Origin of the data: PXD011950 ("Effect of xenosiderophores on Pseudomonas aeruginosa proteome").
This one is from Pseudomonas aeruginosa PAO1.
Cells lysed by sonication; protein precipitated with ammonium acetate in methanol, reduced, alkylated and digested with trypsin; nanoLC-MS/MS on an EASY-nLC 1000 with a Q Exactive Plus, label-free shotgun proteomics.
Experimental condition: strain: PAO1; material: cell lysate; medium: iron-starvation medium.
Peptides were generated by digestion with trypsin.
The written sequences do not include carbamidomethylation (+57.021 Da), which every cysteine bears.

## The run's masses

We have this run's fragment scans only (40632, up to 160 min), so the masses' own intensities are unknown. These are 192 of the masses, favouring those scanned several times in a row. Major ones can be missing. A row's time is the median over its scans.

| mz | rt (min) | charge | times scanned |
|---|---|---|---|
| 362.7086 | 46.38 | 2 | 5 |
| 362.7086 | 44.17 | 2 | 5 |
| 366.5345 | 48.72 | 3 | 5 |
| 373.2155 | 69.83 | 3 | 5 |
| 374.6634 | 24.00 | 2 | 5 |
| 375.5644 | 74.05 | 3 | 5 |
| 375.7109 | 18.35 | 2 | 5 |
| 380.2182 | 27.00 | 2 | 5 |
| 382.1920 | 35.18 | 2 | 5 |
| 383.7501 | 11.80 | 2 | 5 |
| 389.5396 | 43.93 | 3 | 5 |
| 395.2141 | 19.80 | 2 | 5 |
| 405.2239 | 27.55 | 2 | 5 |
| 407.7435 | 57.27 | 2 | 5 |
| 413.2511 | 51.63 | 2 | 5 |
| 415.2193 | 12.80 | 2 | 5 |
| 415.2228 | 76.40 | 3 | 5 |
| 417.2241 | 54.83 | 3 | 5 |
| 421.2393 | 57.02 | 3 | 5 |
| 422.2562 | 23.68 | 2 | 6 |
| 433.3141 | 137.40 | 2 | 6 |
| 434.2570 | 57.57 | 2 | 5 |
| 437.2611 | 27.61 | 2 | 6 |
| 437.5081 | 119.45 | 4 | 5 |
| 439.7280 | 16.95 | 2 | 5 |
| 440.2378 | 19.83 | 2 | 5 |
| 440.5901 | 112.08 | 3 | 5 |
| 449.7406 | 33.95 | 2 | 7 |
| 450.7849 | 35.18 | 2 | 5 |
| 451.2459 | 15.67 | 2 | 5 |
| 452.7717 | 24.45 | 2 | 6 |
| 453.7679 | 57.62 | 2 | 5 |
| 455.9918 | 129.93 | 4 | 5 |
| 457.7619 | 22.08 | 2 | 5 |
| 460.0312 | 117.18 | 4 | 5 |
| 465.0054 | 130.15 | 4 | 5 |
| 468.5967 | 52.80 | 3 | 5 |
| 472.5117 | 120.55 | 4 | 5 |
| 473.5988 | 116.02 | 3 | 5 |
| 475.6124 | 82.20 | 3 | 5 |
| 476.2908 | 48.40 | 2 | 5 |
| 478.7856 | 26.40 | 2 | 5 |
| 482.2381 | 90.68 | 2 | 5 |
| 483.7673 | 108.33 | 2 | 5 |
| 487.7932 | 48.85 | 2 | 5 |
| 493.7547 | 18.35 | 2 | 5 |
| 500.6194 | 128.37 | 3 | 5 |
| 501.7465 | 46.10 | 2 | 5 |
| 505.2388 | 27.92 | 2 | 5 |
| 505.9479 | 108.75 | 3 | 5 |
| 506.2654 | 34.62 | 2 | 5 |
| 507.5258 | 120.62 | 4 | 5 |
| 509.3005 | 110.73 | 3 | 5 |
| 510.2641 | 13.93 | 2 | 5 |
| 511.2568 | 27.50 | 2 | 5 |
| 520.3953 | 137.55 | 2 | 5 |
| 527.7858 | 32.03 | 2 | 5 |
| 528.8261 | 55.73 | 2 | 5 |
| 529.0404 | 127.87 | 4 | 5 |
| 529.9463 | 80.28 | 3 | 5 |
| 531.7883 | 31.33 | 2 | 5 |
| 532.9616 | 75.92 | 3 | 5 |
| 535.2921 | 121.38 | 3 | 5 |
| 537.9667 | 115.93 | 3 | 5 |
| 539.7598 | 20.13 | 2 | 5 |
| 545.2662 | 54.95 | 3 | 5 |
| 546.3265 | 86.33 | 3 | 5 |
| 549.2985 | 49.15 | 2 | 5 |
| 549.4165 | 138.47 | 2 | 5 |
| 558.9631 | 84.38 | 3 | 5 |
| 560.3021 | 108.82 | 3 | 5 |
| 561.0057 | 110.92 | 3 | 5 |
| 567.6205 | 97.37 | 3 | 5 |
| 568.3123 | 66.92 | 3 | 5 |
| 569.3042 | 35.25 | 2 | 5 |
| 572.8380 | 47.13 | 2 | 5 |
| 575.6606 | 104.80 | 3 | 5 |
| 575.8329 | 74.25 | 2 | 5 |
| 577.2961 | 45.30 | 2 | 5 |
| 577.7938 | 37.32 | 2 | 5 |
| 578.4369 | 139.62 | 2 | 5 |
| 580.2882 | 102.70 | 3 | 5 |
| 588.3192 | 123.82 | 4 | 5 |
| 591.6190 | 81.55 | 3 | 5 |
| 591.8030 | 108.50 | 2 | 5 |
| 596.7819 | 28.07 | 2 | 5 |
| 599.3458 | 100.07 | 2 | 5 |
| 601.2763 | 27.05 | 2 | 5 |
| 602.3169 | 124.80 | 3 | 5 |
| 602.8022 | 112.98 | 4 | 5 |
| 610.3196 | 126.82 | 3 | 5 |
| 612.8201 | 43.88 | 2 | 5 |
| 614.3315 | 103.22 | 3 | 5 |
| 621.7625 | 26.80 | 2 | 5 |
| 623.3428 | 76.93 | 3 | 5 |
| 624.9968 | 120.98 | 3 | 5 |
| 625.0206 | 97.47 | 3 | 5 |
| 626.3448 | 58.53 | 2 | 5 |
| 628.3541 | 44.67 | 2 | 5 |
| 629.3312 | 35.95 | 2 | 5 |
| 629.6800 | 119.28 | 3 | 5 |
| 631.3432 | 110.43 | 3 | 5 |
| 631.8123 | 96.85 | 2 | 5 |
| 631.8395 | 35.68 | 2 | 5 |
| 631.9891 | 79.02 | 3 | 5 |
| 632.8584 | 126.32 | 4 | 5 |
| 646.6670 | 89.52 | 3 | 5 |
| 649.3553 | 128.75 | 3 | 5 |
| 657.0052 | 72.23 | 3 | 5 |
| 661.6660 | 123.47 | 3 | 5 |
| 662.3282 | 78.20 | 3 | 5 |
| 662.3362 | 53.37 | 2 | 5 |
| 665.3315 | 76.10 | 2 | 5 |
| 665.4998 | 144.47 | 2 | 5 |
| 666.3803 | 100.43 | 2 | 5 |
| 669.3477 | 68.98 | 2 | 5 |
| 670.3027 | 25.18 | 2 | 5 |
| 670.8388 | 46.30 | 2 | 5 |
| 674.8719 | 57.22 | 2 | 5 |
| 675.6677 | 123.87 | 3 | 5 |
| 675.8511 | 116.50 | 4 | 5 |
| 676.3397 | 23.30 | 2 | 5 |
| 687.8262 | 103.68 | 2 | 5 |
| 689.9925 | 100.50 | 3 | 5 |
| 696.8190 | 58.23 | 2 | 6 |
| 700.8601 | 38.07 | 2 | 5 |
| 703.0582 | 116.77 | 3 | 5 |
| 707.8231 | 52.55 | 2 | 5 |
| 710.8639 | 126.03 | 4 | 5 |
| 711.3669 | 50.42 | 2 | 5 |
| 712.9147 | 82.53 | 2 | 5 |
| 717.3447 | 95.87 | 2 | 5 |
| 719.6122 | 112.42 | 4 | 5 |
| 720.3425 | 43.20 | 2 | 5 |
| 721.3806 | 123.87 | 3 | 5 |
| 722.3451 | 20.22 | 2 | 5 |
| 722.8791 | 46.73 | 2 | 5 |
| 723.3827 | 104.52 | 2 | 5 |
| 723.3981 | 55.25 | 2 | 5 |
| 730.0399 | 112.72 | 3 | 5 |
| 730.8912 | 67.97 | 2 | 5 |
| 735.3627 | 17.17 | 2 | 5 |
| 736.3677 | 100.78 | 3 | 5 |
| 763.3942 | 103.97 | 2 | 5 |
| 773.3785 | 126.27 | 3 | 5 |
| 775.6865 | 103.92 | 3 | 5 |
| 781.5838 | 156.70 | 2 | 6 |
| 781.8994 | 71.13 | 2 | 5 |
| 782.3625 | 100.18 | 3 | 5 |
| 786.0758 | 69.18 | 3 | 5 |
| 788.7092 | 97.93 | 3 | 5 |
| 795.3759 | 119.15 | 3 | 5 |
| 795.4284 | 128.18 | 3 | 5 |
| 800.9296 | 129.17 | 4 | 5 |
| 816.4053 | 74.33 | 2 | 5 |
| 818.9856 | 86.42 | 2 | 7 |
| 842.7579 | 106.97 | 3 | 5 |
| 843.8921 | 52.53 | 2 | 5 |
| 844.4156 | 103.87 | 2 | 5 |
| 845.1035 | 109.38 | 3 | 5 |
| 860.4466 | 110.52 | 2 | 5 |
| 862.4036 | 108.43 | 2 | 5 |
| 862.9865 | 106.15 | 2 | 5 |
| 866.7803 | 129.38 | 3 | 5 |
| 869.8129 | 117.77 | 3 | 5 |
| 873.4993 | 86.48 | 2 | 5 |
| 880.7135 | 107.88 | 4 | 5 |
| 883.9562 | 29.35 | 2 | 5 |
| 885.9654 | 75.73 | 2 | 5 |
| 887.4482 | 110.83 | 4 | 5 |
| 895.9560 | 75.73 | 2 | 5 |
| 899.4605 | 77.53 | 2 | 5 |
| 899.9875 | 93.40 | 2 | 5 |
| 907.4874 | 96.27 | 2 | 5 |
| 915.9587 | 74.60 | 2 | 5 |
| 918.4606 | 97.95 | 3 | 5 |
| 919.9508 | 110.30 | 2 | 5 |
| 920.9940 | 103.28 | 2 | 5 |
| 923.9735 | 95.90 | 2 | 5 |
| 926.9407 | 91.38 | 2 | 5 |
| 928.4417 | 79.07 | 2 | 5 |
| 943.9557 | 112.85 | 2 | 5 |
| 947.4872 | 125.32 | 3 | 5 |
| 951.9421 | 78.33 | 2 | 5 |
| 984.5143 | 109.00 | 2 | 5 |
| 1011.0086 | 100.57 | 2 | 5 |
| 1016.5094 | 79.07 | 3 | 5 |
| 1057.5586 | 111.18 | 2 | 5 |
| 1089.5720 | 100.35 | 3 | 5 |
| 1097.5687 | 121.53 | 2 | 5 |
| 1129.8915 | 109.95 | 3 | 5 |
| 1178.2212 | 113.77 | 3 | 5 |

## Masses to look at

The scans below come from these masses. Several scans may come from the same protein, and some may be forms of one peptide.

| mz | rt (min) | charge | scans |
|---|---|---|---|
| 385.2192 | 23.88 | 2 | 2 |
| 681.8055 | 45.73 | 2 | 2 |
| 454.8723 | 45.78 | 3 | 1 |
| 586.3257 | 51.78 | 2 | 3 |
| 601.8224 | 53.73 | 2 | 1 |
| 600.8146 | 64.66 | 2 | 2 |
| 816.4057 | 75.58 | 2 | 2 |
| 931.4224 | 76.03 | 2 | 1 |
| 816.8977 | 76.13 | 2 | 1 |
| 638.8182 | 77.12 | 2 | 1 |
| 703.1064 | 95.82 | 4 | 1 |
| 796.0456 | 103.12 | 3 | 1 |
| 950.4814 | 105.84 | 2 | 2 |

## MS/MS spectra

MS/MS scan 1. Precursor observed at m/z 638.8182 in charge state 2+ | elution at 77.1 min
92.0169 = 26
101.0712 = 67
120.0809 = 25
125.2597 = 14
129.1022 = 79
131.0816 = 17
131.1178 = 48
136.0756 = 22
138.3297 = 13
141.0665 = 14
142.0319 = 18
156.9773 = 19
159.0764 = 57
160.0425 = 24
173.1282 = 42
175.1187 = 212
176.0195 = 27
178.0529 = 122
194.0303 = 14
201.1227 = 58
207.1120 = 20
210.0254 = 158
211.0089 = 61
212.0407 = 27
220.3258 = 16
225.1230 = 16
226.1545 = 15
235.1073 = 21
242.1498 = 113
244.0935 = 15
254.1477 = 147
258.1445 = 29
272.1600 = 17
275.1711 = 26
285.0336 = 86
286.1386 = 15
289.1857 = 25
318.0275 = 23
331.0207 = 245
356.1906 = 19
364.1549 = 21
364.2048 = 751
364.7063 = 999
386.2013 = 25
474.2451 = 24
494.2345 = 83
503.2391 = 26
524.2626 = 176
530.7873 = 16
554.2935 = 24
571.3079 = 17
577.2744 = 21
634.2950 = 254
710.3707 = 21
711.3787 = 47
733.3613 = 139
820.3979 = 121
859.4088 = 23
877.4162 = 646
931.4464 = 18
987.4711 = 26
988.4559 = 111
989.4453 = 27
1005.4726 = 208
Assignment: ASLQGSVGTWDR
Confidence in the match: high
Peak identities:
101.0712: imm(Q)
131.0816: a2
141.0665: b2-H2O
159.0764: b2
175.1187: y1
254.1477: b3-H2O
258.1445: int VGT
272.1600: b3
386.2013: int SLQG
494.2345: y9-H2O^2
503.2391: y9^2
577.2744: y4
634.2950: y5
733.3613: y6
820.3979: y7
859.4088: y8-H2O
877.4162: y8
988.4559: y9-NH3
1005.4726: y9

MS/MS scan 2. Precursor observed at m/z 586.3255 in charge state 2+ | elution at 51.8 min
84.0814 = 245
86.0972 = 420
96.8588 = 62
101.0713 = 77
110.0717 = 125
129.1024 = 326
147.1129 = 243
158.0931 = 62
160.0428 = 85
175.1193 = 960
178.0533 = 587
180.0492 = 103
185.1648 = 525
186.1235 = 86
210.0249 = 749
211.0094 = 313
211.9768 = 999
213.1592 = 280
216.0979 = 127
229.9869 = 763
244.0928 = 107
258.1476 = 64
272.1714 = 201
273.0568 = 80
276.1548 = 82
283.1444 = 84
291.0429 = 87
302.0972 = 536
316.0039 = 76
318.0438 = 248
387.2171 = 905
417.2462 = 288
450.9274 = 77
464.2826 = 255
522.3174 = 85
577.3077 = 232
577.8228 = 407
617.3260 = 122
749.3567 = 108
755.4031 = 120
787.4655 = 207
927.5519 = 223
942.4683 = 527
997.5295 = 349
Assignment: VIADRAELER
Confidence in the match: high
Peak identities:
86.0972: imm(L/I)
158.0931: y1-NH3
175.1193: y1
185.1648: a2
213.1592: b2
387.2171: y6^2
417.2462: y3
617.3260: y5
755.4031: b7
942.4683: y8-NH3
997.5295: b9

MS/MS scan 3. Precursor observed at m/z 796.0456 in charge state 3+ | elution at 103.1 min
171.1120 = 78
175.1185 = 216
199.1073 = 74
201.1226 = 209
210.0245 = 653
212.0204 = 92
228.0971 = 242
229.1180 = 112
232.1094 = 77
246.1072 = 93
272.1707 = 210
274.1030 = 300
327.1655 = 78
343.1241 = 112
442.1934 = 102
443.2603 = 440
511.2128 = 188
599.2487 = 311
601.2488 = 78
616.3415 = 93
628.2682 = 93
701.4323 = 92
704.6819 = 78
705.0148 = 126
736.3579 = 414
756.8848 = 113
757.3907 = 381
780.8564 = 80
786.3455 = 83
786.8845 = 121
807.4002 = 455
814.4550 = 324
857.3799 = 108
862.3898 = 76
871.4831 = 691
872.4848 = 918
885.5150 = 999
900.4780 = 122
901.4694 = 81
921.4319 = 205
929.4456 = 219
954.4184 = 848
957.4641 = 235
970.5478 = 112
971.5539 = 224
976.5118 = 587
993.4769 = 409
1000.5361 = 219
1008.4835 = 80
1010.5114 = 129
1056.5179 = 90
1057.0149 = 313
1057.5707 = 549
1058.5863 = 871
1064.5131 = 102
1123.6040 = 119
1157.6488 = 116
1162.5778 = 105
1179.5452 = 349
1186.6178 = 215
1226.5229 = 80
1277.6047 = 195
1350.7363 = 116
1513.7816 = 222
Assignment: DGTPTGPMDPTQ[+0.9840]WDPSSTLKPR at M+1
Confidence in the match: medium
Other possibilities: DGTPTGPMDPTQWDPSSTLKPR at M+2 - very low
The 1 Da shift has two readings: isotope or deamidation.
Peak identities, taking the likeliest candidate:
175.1185: y1
246.1072: a3
272.1707: y2
274.1030: b3
443.2603: y8^2
511.2128: b6-H2O
599.2487: int PTGPMD
701.4323: y6
757.3907: y13^2
885.5150: y8
957.4641: y17^2
1000.5361: y9
1056.5179: y19^2
1057.0149: y19^2 13C
1186.6178: y10
1513.7816: y13

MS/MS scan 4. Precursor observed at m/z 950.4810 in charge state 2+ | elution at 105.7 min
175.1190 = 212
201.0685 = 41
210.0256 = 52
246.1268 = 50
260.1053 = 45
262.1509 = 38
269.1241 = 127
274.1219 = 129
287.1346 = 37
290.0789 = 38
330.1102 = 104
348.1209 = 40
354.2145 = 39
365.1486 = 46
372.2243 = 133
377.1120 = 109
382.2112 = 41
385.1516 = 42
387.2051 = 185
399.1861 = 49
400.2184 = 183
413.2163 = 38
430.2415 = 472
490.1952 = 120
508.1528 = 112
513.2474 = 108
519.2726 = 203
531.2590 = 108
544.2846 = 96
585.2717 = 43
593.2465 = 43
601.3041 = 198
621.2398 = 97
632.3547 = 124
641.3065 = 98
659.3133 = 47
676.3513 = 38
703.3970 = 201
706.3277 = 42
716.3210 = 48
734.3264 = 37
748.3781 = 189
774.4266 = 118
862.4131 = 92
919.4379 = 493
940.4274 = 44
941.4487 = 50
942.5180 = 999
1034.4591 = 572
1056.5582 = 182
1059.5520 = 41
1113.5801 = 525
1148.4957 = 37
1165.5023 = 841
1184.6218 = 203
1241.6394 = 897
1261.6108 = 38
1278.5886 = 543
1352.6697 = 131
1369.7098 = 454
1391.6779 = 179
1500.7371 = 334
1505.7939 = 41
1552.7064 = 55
Assignment: GATGLMQGAGNPAAAINMVR
Confidence in the match: high
Peak identities:
175.1190: y1
260.1053: int MQ
269.1241: b4-H2O
287.1346: b4
372.2243: a5
382.2112: b5-H2O
400.2184: b5
513.2474: b6-H2O
519.2726: y4
531.2590: b6
632.3547: y5
641.3065: b7-H2O
659.3133: b7
703.3970: y6
774.4266: y7
940.4274: b11-H2O
942.5180: y9
1056.5582: y10
1113.5801: y11
1184.6218: y12
1241.6394: y13
1352.6697: y14-NH3
1369.7098: y14
1500.7371: y15

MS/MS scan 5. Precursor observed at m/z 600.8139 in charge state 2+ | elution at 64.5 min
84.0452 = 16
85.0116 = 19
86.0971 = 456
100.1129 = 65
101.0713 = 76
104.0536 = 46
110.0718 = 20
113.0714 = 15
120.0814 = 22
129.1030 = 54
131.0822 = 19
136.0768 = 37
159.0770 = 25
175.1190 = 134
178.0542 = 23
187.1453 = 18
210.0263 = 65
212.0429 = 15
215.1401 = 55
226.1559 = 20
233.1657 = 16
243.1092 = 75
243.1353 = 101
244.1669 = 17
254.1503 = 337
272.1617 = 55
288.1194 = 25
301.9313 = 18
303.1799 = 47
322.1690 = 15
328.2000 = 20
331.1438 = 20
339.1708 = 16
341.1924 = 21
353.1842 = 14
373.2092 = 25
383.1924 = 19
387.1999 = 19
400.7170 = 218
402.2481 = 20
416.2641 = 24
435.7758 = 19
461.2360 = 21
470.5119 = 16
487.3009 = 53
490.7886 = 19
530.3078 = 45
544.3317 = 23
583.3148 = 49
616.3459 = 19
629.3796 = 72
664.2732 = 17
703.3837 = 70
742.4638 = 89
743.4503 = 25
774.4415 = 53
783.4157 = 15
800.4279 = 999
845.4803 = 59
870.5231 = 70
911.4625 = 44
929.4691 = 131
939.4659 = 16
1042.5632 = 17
Assignment: GTLEPSEALQR
Confidence in the match: high
Peak identities:
84.0452: imm(E-H2O)
86.0971: imm(L/I)
101.0713: imm(Q)
131.0822: a2
159.0770: b2
175.1190: y1
187.1453: int TL-CO
215.1401: int TL
243.1353: int LE
244.1669: a3
254.1503: b3-H2O
272.1617: b3
288.1194: int SEA
303.1799: y2
383.1924: b4-H2O
400.7170: y7^2
416.2641: y3
487.3009: y4
616.3459: y5
703.3837: y6
800.4279: y7
911.4625: y8-H2O
929.4691: y8
1042.5632: y9

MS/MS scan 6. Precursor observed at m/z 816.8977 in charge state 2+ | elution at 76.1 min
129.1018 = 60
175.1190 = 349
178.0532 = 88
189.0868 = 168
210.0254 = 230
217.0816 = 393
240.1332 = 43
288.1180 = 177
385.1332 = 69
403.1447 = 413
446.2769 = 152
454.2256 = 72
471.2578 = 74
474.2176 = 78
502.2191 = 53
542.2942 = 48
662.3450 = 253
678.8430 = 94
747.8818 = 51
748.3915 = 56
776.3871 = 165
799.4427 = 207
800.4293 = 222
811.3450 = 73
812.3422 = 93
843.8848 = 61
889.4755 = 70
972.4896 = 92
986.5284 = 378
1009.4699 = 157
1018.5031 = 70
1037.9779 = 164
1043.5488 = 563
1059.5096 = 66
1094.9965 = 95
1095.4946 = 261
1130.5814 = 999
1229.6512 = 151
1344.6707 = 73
Assignment: SEADVSGPLNSEGTLR at M+1
Confidence in the match: high
Peak identities:
175.1190: y1
189.0868: a2
217.0816: b2
288.1180: b3
385.1332: b4-H2O
403.1447: b4
446.2769: y4
474.2176: a5
502.2191: b5
662.3450: y6
776.3871: y7
889.4755: y8
986.5284: y9
1043.5488: y10
1130.5814: y11
1229.6512: y12
1344.6707: y13

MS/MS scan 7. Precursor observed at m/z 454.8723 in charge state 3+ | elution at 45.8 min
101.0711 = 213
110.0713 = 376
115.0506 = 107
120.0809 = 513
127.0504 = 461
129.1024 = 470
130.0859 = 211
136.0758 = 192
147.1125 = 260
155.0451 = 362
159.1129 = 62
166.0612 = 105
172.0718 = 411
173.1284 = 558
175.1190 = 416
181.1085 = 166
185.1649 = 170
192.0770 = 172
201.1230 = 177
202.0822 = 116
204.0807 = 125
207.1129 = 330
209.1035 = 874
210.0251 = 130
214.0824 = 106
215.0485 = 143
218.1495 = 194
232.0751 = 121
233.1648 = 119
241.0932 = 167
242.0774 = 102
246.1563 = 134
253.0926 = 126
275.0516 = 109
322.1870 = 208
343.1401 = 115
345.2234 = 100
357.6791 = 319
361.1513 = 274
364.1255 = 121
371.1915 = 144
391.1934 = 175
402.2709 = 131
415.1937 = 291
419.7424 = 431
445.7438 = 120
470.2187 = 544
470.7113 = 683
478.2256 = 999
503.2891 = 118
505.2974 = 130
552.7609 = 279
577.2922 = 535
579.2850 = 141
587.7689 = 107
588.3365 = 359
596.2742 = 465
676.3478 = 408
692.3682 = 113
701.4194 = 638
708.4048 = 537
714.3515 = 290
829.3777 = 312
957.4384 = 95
Assignment: GNSFQDHVSSER
Confidence in the match: high
Peak identities:
101.0711: imm(Q)
110.0713: imm(H)
120.0809: imm(F)
155.0451: b2-NH3
172.0718: b2
175.1190: y1
202.0822: int NS
241.0932: b3-H2O
242.0774: b3-NH3
253.0926: int DH
357.6791: y6^2
391.1934: y3
415.1937: y7^2
470.2187: y8-H2O^2
470.7113: y8-NH3^2
478.2256: y4
552.7609: y9^2
577.2922: y5
596.2742: y10^2
714.3515: y6
829.3777: y7
957.4384: y8

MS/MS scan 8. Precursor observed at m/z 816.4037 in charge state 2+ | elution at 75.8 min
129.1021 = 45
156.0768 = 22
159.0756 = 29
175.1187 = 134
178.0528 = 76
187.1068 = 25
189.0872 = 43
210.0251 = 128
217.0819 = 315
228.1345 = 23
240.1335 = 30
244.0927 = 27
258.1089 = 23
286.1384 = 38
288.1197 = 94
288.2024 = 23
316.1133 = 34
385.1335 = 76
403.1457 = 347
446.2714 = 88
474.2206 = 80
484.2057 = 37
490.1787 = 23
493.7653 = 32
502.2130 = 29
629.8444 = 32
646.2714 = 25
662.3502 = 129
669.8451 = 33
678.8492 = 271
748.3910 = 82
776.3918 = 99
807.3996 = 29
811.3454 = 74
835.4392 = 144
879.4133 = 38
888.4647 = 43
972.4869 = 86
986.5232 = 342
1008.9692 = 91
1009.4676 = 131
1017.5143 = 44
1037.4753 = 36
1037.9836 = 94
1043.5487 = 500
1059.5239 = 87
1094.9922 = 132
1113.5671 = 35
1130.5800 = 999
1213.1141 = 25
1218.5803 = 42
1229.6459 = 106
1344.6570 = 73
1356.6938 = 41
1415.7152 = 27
Assignment: SEADVSGPLNSEGTLR
Confidence in the match: fairly high
Peak identities:
159.0756: int GT
175.1187: y1
187.1068: int VS
189.0872: a2
217.0819: b2
228.1345: int LN
286.1384: int ADV
288.1197: b3
288.2024: y2
316.1133: int EAD
385.1335: b4-H2O
403.1457: b4
446.2714: y4
474.2206: a5
484.2057: b5-H2O
493.7653: y9^2
502.2130: b5
646.2714: b7
662.3502: y6
776.3918: y7
807.3996: parent-H2O^2
986.5232: y9
1043.5487: y10
1113.5671: y11-NH3
1130.5800: y11
1229.6459: y12
1344.6570: y13
1415.7152: y14

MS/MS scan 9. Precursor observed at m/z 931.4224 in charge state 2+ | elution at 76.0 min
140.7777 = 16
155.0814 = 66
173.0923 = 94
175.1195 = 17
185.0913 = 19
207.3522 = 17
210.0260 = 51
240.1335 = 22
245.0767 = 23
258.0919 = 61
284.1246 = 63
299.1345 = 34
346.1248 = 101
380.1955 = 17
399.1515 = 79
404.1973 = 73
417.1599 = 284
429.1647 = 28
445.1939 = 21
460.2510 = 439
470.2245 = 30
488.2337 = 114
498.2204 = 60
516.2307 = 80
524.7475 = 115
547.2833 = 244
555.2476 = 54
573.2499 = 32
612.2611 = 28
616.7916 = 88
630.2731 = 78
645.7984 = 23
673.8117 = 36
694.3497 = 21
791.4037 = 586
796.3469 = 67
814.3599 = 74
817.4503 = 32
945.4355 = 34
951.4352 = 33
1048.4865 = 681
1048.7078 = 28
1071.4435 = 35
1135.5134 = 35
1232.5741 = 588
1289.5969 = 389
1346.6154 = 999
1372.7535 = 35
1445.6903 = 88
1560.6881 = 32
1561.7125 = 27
Assignment: ATEDVGGPSPCPFSPTSR
Confidence in the match: high
Peak identities:
155.0814: b2-H2O
173.0923: b2
175.1195: y1
185.0913: int PS
245.0767: int ED
258.0919: int PC
284.1246: b3-H2O
299.1345: int GGPS
346.1248: int TED
399.1515: b4-H2O
417.1599: b4
445.1939: int TEDV
460.2510: y4
488.2337: a5
498.2204: b5-H2O
516.2307: b5
524.7475: y9^2
547.2833: y5
573.2499: b6
612.2611: b7-H2O
616.7916: y11^2
630.2731: b7
673.8117: y13^2
694.3497: y6
791.4037: y7
796.3469: b9-H2O
814.3599: b9
951.4352: y8
1048.4865: y9
1071.4435: b11
1135.5134: y10
1232.5741: y11
1289.5969: y12
1346.6154: y13
1445.6903: y14

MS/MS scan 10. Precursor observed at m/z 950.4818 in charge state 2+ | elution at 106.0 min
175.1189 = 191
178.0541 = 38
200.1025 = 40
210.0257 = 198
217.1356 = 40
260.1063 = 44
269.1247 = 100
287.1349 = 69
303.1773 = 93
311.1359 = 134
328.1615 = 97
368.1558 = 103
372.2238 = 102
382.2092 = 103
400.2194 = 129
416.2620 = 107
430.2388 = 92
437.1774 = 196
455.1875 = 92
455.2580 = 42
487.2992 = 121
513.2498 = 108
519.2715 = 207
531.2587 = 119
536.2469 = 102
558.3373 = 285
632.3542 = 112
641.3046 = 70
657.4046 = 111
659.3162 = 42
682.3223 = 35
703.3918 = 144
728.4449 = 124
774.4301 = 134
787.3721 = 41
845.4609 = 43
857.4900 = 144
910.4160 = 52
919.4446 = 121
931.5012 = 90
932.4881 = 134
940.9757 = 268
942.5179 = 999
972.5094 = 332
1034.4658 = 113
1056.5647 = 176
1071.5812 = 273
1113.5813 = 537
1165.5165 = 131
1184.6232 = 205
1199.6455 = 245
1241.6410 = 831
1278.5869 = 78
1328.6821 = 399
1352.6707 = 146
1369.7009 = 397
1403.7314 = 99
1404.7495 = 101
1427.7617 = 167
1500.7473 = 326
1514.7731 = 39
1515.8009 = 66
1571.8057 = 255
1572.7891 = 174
Same precursor as scan 4 and at about the same time. Shared peaks include scan 4's y7, y9, y10, y11, y12, y13, y14 and y15.
Assignment: GATGLMQGAGNPAAAINMVR
Confidence in the match: high
Peak identities:
175.1189: y1
260.1063: int MQ
269.1247: b4-H2O
287.1349: b4
372.2238: a5
382.2092: b5-H2O
400.2194: b5
513.2498: b6-H2O
519.2715: y4
531.2587: b6
632.3542: y5
641.3046: b7-H2O
659.3162: b7
703.3918: y6
774.4301: y7
787.3721: b9
845.4609: y8
942.5179: y9
1056.5647: y10
1113.5813: y11
1184.6232: y12
1241.6410: y13
1352.6707: y14-NH3
1369.7009: y14
1500.7473: y15

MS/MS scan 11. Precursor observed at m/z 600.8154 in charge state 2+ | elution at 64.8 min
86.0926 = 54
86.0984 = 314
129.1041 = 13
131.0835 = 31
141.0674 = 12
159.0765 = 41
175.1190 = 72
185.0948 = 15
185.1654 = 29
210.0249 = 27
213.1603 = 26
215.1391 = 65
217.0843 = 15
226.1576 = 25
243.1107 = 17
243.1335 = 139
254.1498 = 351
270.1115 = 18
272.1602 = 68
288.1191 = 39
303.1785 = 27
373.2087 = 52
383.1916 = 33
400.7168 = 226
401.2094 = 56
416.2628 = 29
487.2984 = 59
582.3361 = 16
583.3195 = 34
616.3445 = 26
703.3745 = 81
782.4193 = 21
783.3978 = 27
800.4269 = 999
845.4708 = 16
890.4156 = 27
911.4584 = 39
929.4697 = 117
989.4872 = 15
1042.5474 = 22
Same precursor as scan 5 and at about the same time. Recurring here: that scan's y3, y4, y5, y6, y7, y7^2, y8 and y9.
Assignment: GTLEPSEALQR
Confidence in the match: high
Peak identities:
86.0984: imm(L/I)
131.0835: a2
141.0674: b2-H2O
159.0765: b2
175.1190: y1
215.1391: int TL
217.0843: int SE
243.1335: int LE
254.1498: b3-H2O
272.1602: b3
288.1191: int SEA
303.1785: y2
383.1916: b4-H2O
400.7168: y7^2
416.2628: y3
487.2984: y4
616.3445: y5
703.3745: y6
782.4193: y7-H2O
783.3978: y7-NH3
800.4269: y7
911.4584: y8-H2O
929.4697: y8
1042.5474: y9

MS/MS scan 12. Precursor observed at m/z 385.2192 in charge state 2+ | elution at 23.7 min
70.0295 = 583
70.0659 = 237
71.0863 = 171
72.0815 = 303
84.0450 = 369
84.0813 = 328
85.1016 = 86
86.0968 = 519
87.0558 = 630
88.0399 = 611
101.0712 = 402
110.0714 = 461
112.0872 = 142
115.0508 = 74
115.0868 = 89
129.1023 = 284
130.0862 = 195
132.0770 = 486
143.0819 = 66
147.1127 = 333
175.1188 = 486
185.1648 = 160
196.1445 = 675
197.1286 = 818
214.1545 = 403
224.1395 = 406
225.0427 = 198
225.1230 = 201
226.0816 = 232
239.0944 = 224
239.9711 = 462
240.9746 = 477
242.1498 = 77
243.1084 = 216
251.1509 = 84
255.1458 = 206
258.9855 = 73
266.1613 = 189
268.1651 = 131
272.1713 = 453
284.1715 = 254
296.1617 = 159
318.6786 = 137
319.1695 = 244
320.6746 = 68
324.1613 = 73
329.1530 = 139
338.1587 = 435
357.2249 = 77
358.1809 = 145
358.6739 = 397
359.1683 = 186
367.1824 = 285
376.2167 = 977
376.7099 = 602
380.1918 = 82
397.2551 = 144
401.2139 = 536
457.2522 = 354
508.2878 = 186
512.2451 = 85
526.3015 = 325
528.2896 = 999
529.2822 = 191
Assignment: QLAANPR
Confidence in the match: fairly high
Peak identities:
70.0659: imm(P)
84.0450: imm(Q-NH3)
86.0968: imm(L/I)
87.0558: imm(N)
101.0712: a1
112.0872: imm(R-NH3)
175.1188: y1
214.1545: a2
224.1395: b2-H2O
225.1230: b2-NH3
242.1498: b2
255.1458: y2-NH3
272.1713: y2
296.1617: b3-NH3
376.2167: parent-H2O^2
376.7099: parent-NH3^2
457.2522: y4
528.2896: y5

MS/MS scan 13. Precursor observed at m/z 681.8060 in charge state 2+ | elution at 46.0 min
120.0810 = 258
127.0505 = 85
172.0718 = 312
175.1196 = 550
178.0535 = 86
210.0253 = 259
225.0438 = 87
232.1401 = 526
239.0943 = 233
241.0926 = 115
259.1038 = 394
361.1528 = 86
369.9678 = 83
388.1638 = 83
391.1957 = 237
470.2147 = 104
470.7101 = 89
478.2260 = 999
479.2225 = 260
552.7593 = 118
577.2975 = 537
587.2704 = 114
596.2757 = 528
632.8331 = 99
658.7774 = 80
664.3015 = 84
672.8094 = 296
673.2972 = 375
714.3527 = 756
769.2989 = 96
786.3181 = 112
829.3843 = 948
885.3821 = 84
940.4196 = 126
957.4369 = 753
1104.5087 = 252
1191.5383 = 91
The same neutral mass as scan 7, at another charge and at about the same time. Recurring here: that scan's y3, y4, y5, y6, y7, y8, y9^2 and y10^2.
Assignment: GNSFQDHVSSER
Confidence in the match: high
Peak identities:
120.0810: imm(F)
172.0718: b2
175.1196: y1
241.0926: b3-H2O
259.1038: b3
388.1638: b4-H2O
391.1957: y3
470.2147: y8-H2O^2
470.7101: y8-NH3^2
478.2260: y4
479.2225: y8^2
552.7593: y9^2
577.2975: y5
587.2704: y10-H2O^2
596.2757: y10^2
672.8094: parent-H2O^2
673.2972: parent-NH3^2
714.3527: y6
769.2989: b7-NH3
786.3181: b7
829.3843: y7
885.3821: b8
940.4196: y8-NH3
957.4369: y8
1104.5087: y9
1191.5383: y10

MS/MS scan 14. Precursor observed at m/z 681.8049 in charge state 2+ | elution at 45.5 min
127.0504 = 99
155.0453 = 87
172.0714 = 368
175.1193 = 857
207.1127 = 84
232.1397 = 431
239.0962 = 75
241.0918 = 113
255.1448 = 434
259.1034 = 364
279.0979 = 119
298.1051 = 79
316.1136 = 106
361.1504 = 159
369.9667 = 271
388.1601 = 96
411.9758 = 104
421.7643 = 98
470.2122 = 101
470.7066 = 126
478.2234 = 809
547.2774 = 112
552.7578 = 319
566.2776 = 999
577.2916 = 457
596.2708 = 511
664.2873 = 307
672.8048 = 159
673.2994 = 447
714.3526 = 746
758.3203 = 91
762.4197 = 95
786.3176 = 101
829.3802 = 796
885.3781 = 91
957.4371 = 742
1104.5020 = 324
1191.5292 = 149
Same neutral mass as scan 7, in a different charge state and at about the same time. Shared peaks include that scan's y1, y4, y5, y6, y7, y8, y9^2 and y10^2.
Assignment: GNSFQDHVSSER
Confidence in the match: high
Peak identities:
155.0453: b2-NH3
172.0714: b2
175.1193: y1
241.0918: b3-H2O
259.1034: b3
388.1601: b4-H2O
470.2122: y8-H2O^2
470.7066: y8-NH3^2
478.2234: y4
552.7578: y9^2
577.2916: y5
596.2708: y10^2
672.8048: parent-H2O^2
673.2994: parent-NH3^2
714.3526: y6
758.3203: a7
786.3176: b7
829.3802: y7
885.3781: b8
957.4371: y8
1104.5020: y9
1191.5292: y10

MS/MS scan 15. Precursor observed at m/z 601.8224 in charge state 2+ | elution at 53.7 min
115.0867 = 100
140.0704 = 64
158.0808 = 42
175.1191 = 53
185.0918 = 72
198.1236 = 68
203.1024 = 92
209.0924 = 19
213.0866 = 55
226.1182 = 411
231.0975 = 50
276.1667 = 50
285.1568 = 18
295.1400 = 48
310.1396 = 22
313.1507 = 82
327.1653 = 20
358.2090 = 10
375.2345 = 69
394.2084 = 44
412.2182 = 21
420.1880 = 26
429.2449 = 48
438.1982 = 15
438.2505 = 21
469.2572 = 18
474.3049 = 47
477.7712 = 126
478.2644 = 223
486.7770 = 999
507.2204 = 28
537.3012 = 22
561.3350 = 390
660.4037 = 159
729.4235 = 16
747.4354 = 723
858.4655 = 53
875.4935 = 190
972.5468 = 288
Assignment: ETPQSVSVVTR
Confidence in the match: high
Peak identities:
175.1191: y1
198.1236: int PQ-CO
203.1024: a2
213.0866: b2-H2O
226.1182: int PQ
231.0975: b2
276.1667: y2
295.1400: int PQS-H2O
310.1396: b3-H2O
313.1507: int PQS
327.1653: int TPQ
358.2090: y3-NH3
375.2345: y3
412.2182: int PQSV
429.2449: y8-H2O^2
438.1982: b4-H2O
438.2505: y8^2
474.3049: y4
477.7712: y9-H2O^2
478.2644: y9-NH3^2
486.7770: y9^2
537.3012: y10^2
561.3350: y5
660.4037: y6
729.4235: y7-H2O
747.4354: y7
858.4655: y8-NH3
875.4935: y8
972.5468: y9

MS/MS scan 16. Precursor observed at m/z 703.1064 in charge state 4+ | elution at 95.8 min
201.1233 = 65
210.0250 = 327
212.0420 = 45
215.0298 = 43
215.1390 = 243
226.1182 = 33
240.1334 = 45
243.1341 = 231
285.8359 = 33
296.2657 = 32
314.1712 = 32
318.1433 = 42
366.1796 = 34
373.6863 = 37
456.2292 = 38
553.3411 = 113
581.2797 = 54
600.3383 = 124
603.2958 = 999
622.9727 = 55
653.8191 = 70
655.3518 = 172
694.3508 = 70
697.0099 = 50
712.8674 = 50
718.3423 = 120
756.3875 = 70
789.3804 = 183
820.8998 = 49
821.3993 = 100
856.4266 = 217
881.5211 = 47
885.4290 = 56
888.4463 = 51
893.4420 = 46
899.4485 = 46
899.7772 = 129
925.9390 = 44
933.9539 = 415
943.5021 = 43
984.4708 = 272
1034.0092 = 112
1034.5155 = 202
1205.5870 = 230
Assignment: IEGSVEKVTPEESDAYYQVRPLGSR
Confidence in the match: fairly high
Peak identities:
215.1390: a2
243.1341: b2
622.9727: y16^3
655.3518: y11^2
712.8674: y12^2
756.3875: y13^2
820.8998: y14^2
856.4266: y23^3
885.4290: y15^2
899.4485: y24^3
899.7772: y24^3 13C
933.9539: y16^2
943.5021: b9
984.4708: y17^2
1034.0092: y18^2
1034.5155: y18^2 13C

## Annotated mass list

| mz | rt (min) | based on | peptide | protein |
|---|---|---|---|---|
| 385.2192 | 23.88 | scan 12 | QLAANPR | pdxH |
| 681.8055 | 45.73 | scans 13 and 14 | GNSFQDHVSSER | fpvB |
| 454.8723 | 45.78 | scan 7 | GNSFQDHVSSER | fpvB |
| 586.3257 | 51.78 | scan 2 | VIADRAELER | pdxH |
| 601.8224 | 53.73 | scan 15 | ETPQSVSVVTR | fpvB |
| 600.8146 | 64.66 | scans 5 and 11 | GTLEPSEALQR | fpvB |
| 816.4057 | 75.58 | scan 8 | SEADVSGPLNSEGTLR | fpvB |
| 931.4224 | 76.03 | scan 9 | ATEDVGGPSPCPFSPTSR | fpvB |
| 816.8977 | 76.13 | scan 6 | SEADVSGPLNSEGTLR at M+1 | fpvB |
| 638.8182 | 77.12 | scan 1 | ASLQGSVGTWDR | fpvB |
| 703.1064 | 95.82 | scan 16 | IEGSVEKVTPEESDAYYQVRPLGSR | pdxH |
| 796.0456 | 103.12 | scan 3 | DGTPTGPMDPTQ[+0.9840]WDPSSTLKPR at M+1 (uncertain) | fpvB |
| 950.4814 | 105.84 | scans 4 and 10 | GATGLMQGAGNPAAAINMVR | fpvB |

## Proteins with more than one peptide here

- Scans 1, 3, 4, 5, 6, 7, 8, 9, 10, 11, 13, 14 and 15: 8 peptides of Second ferric pyoverdine receptor FpvB (fpvB, Q9HWL3). These scans cover residues 66-76, 151-161, 237-256, 265-276, 279-294, 304-315, 482-503 and 631-648 of its 802 residues.
- Scans 2, 12 and 16: 3 peptides of Pyridoxine/pyridoxamine 5'-phosphate oxidase (pdxH, Q9I4S5). These scans cover residues 89-95, 111-135 and 146-155 of its 215 residues.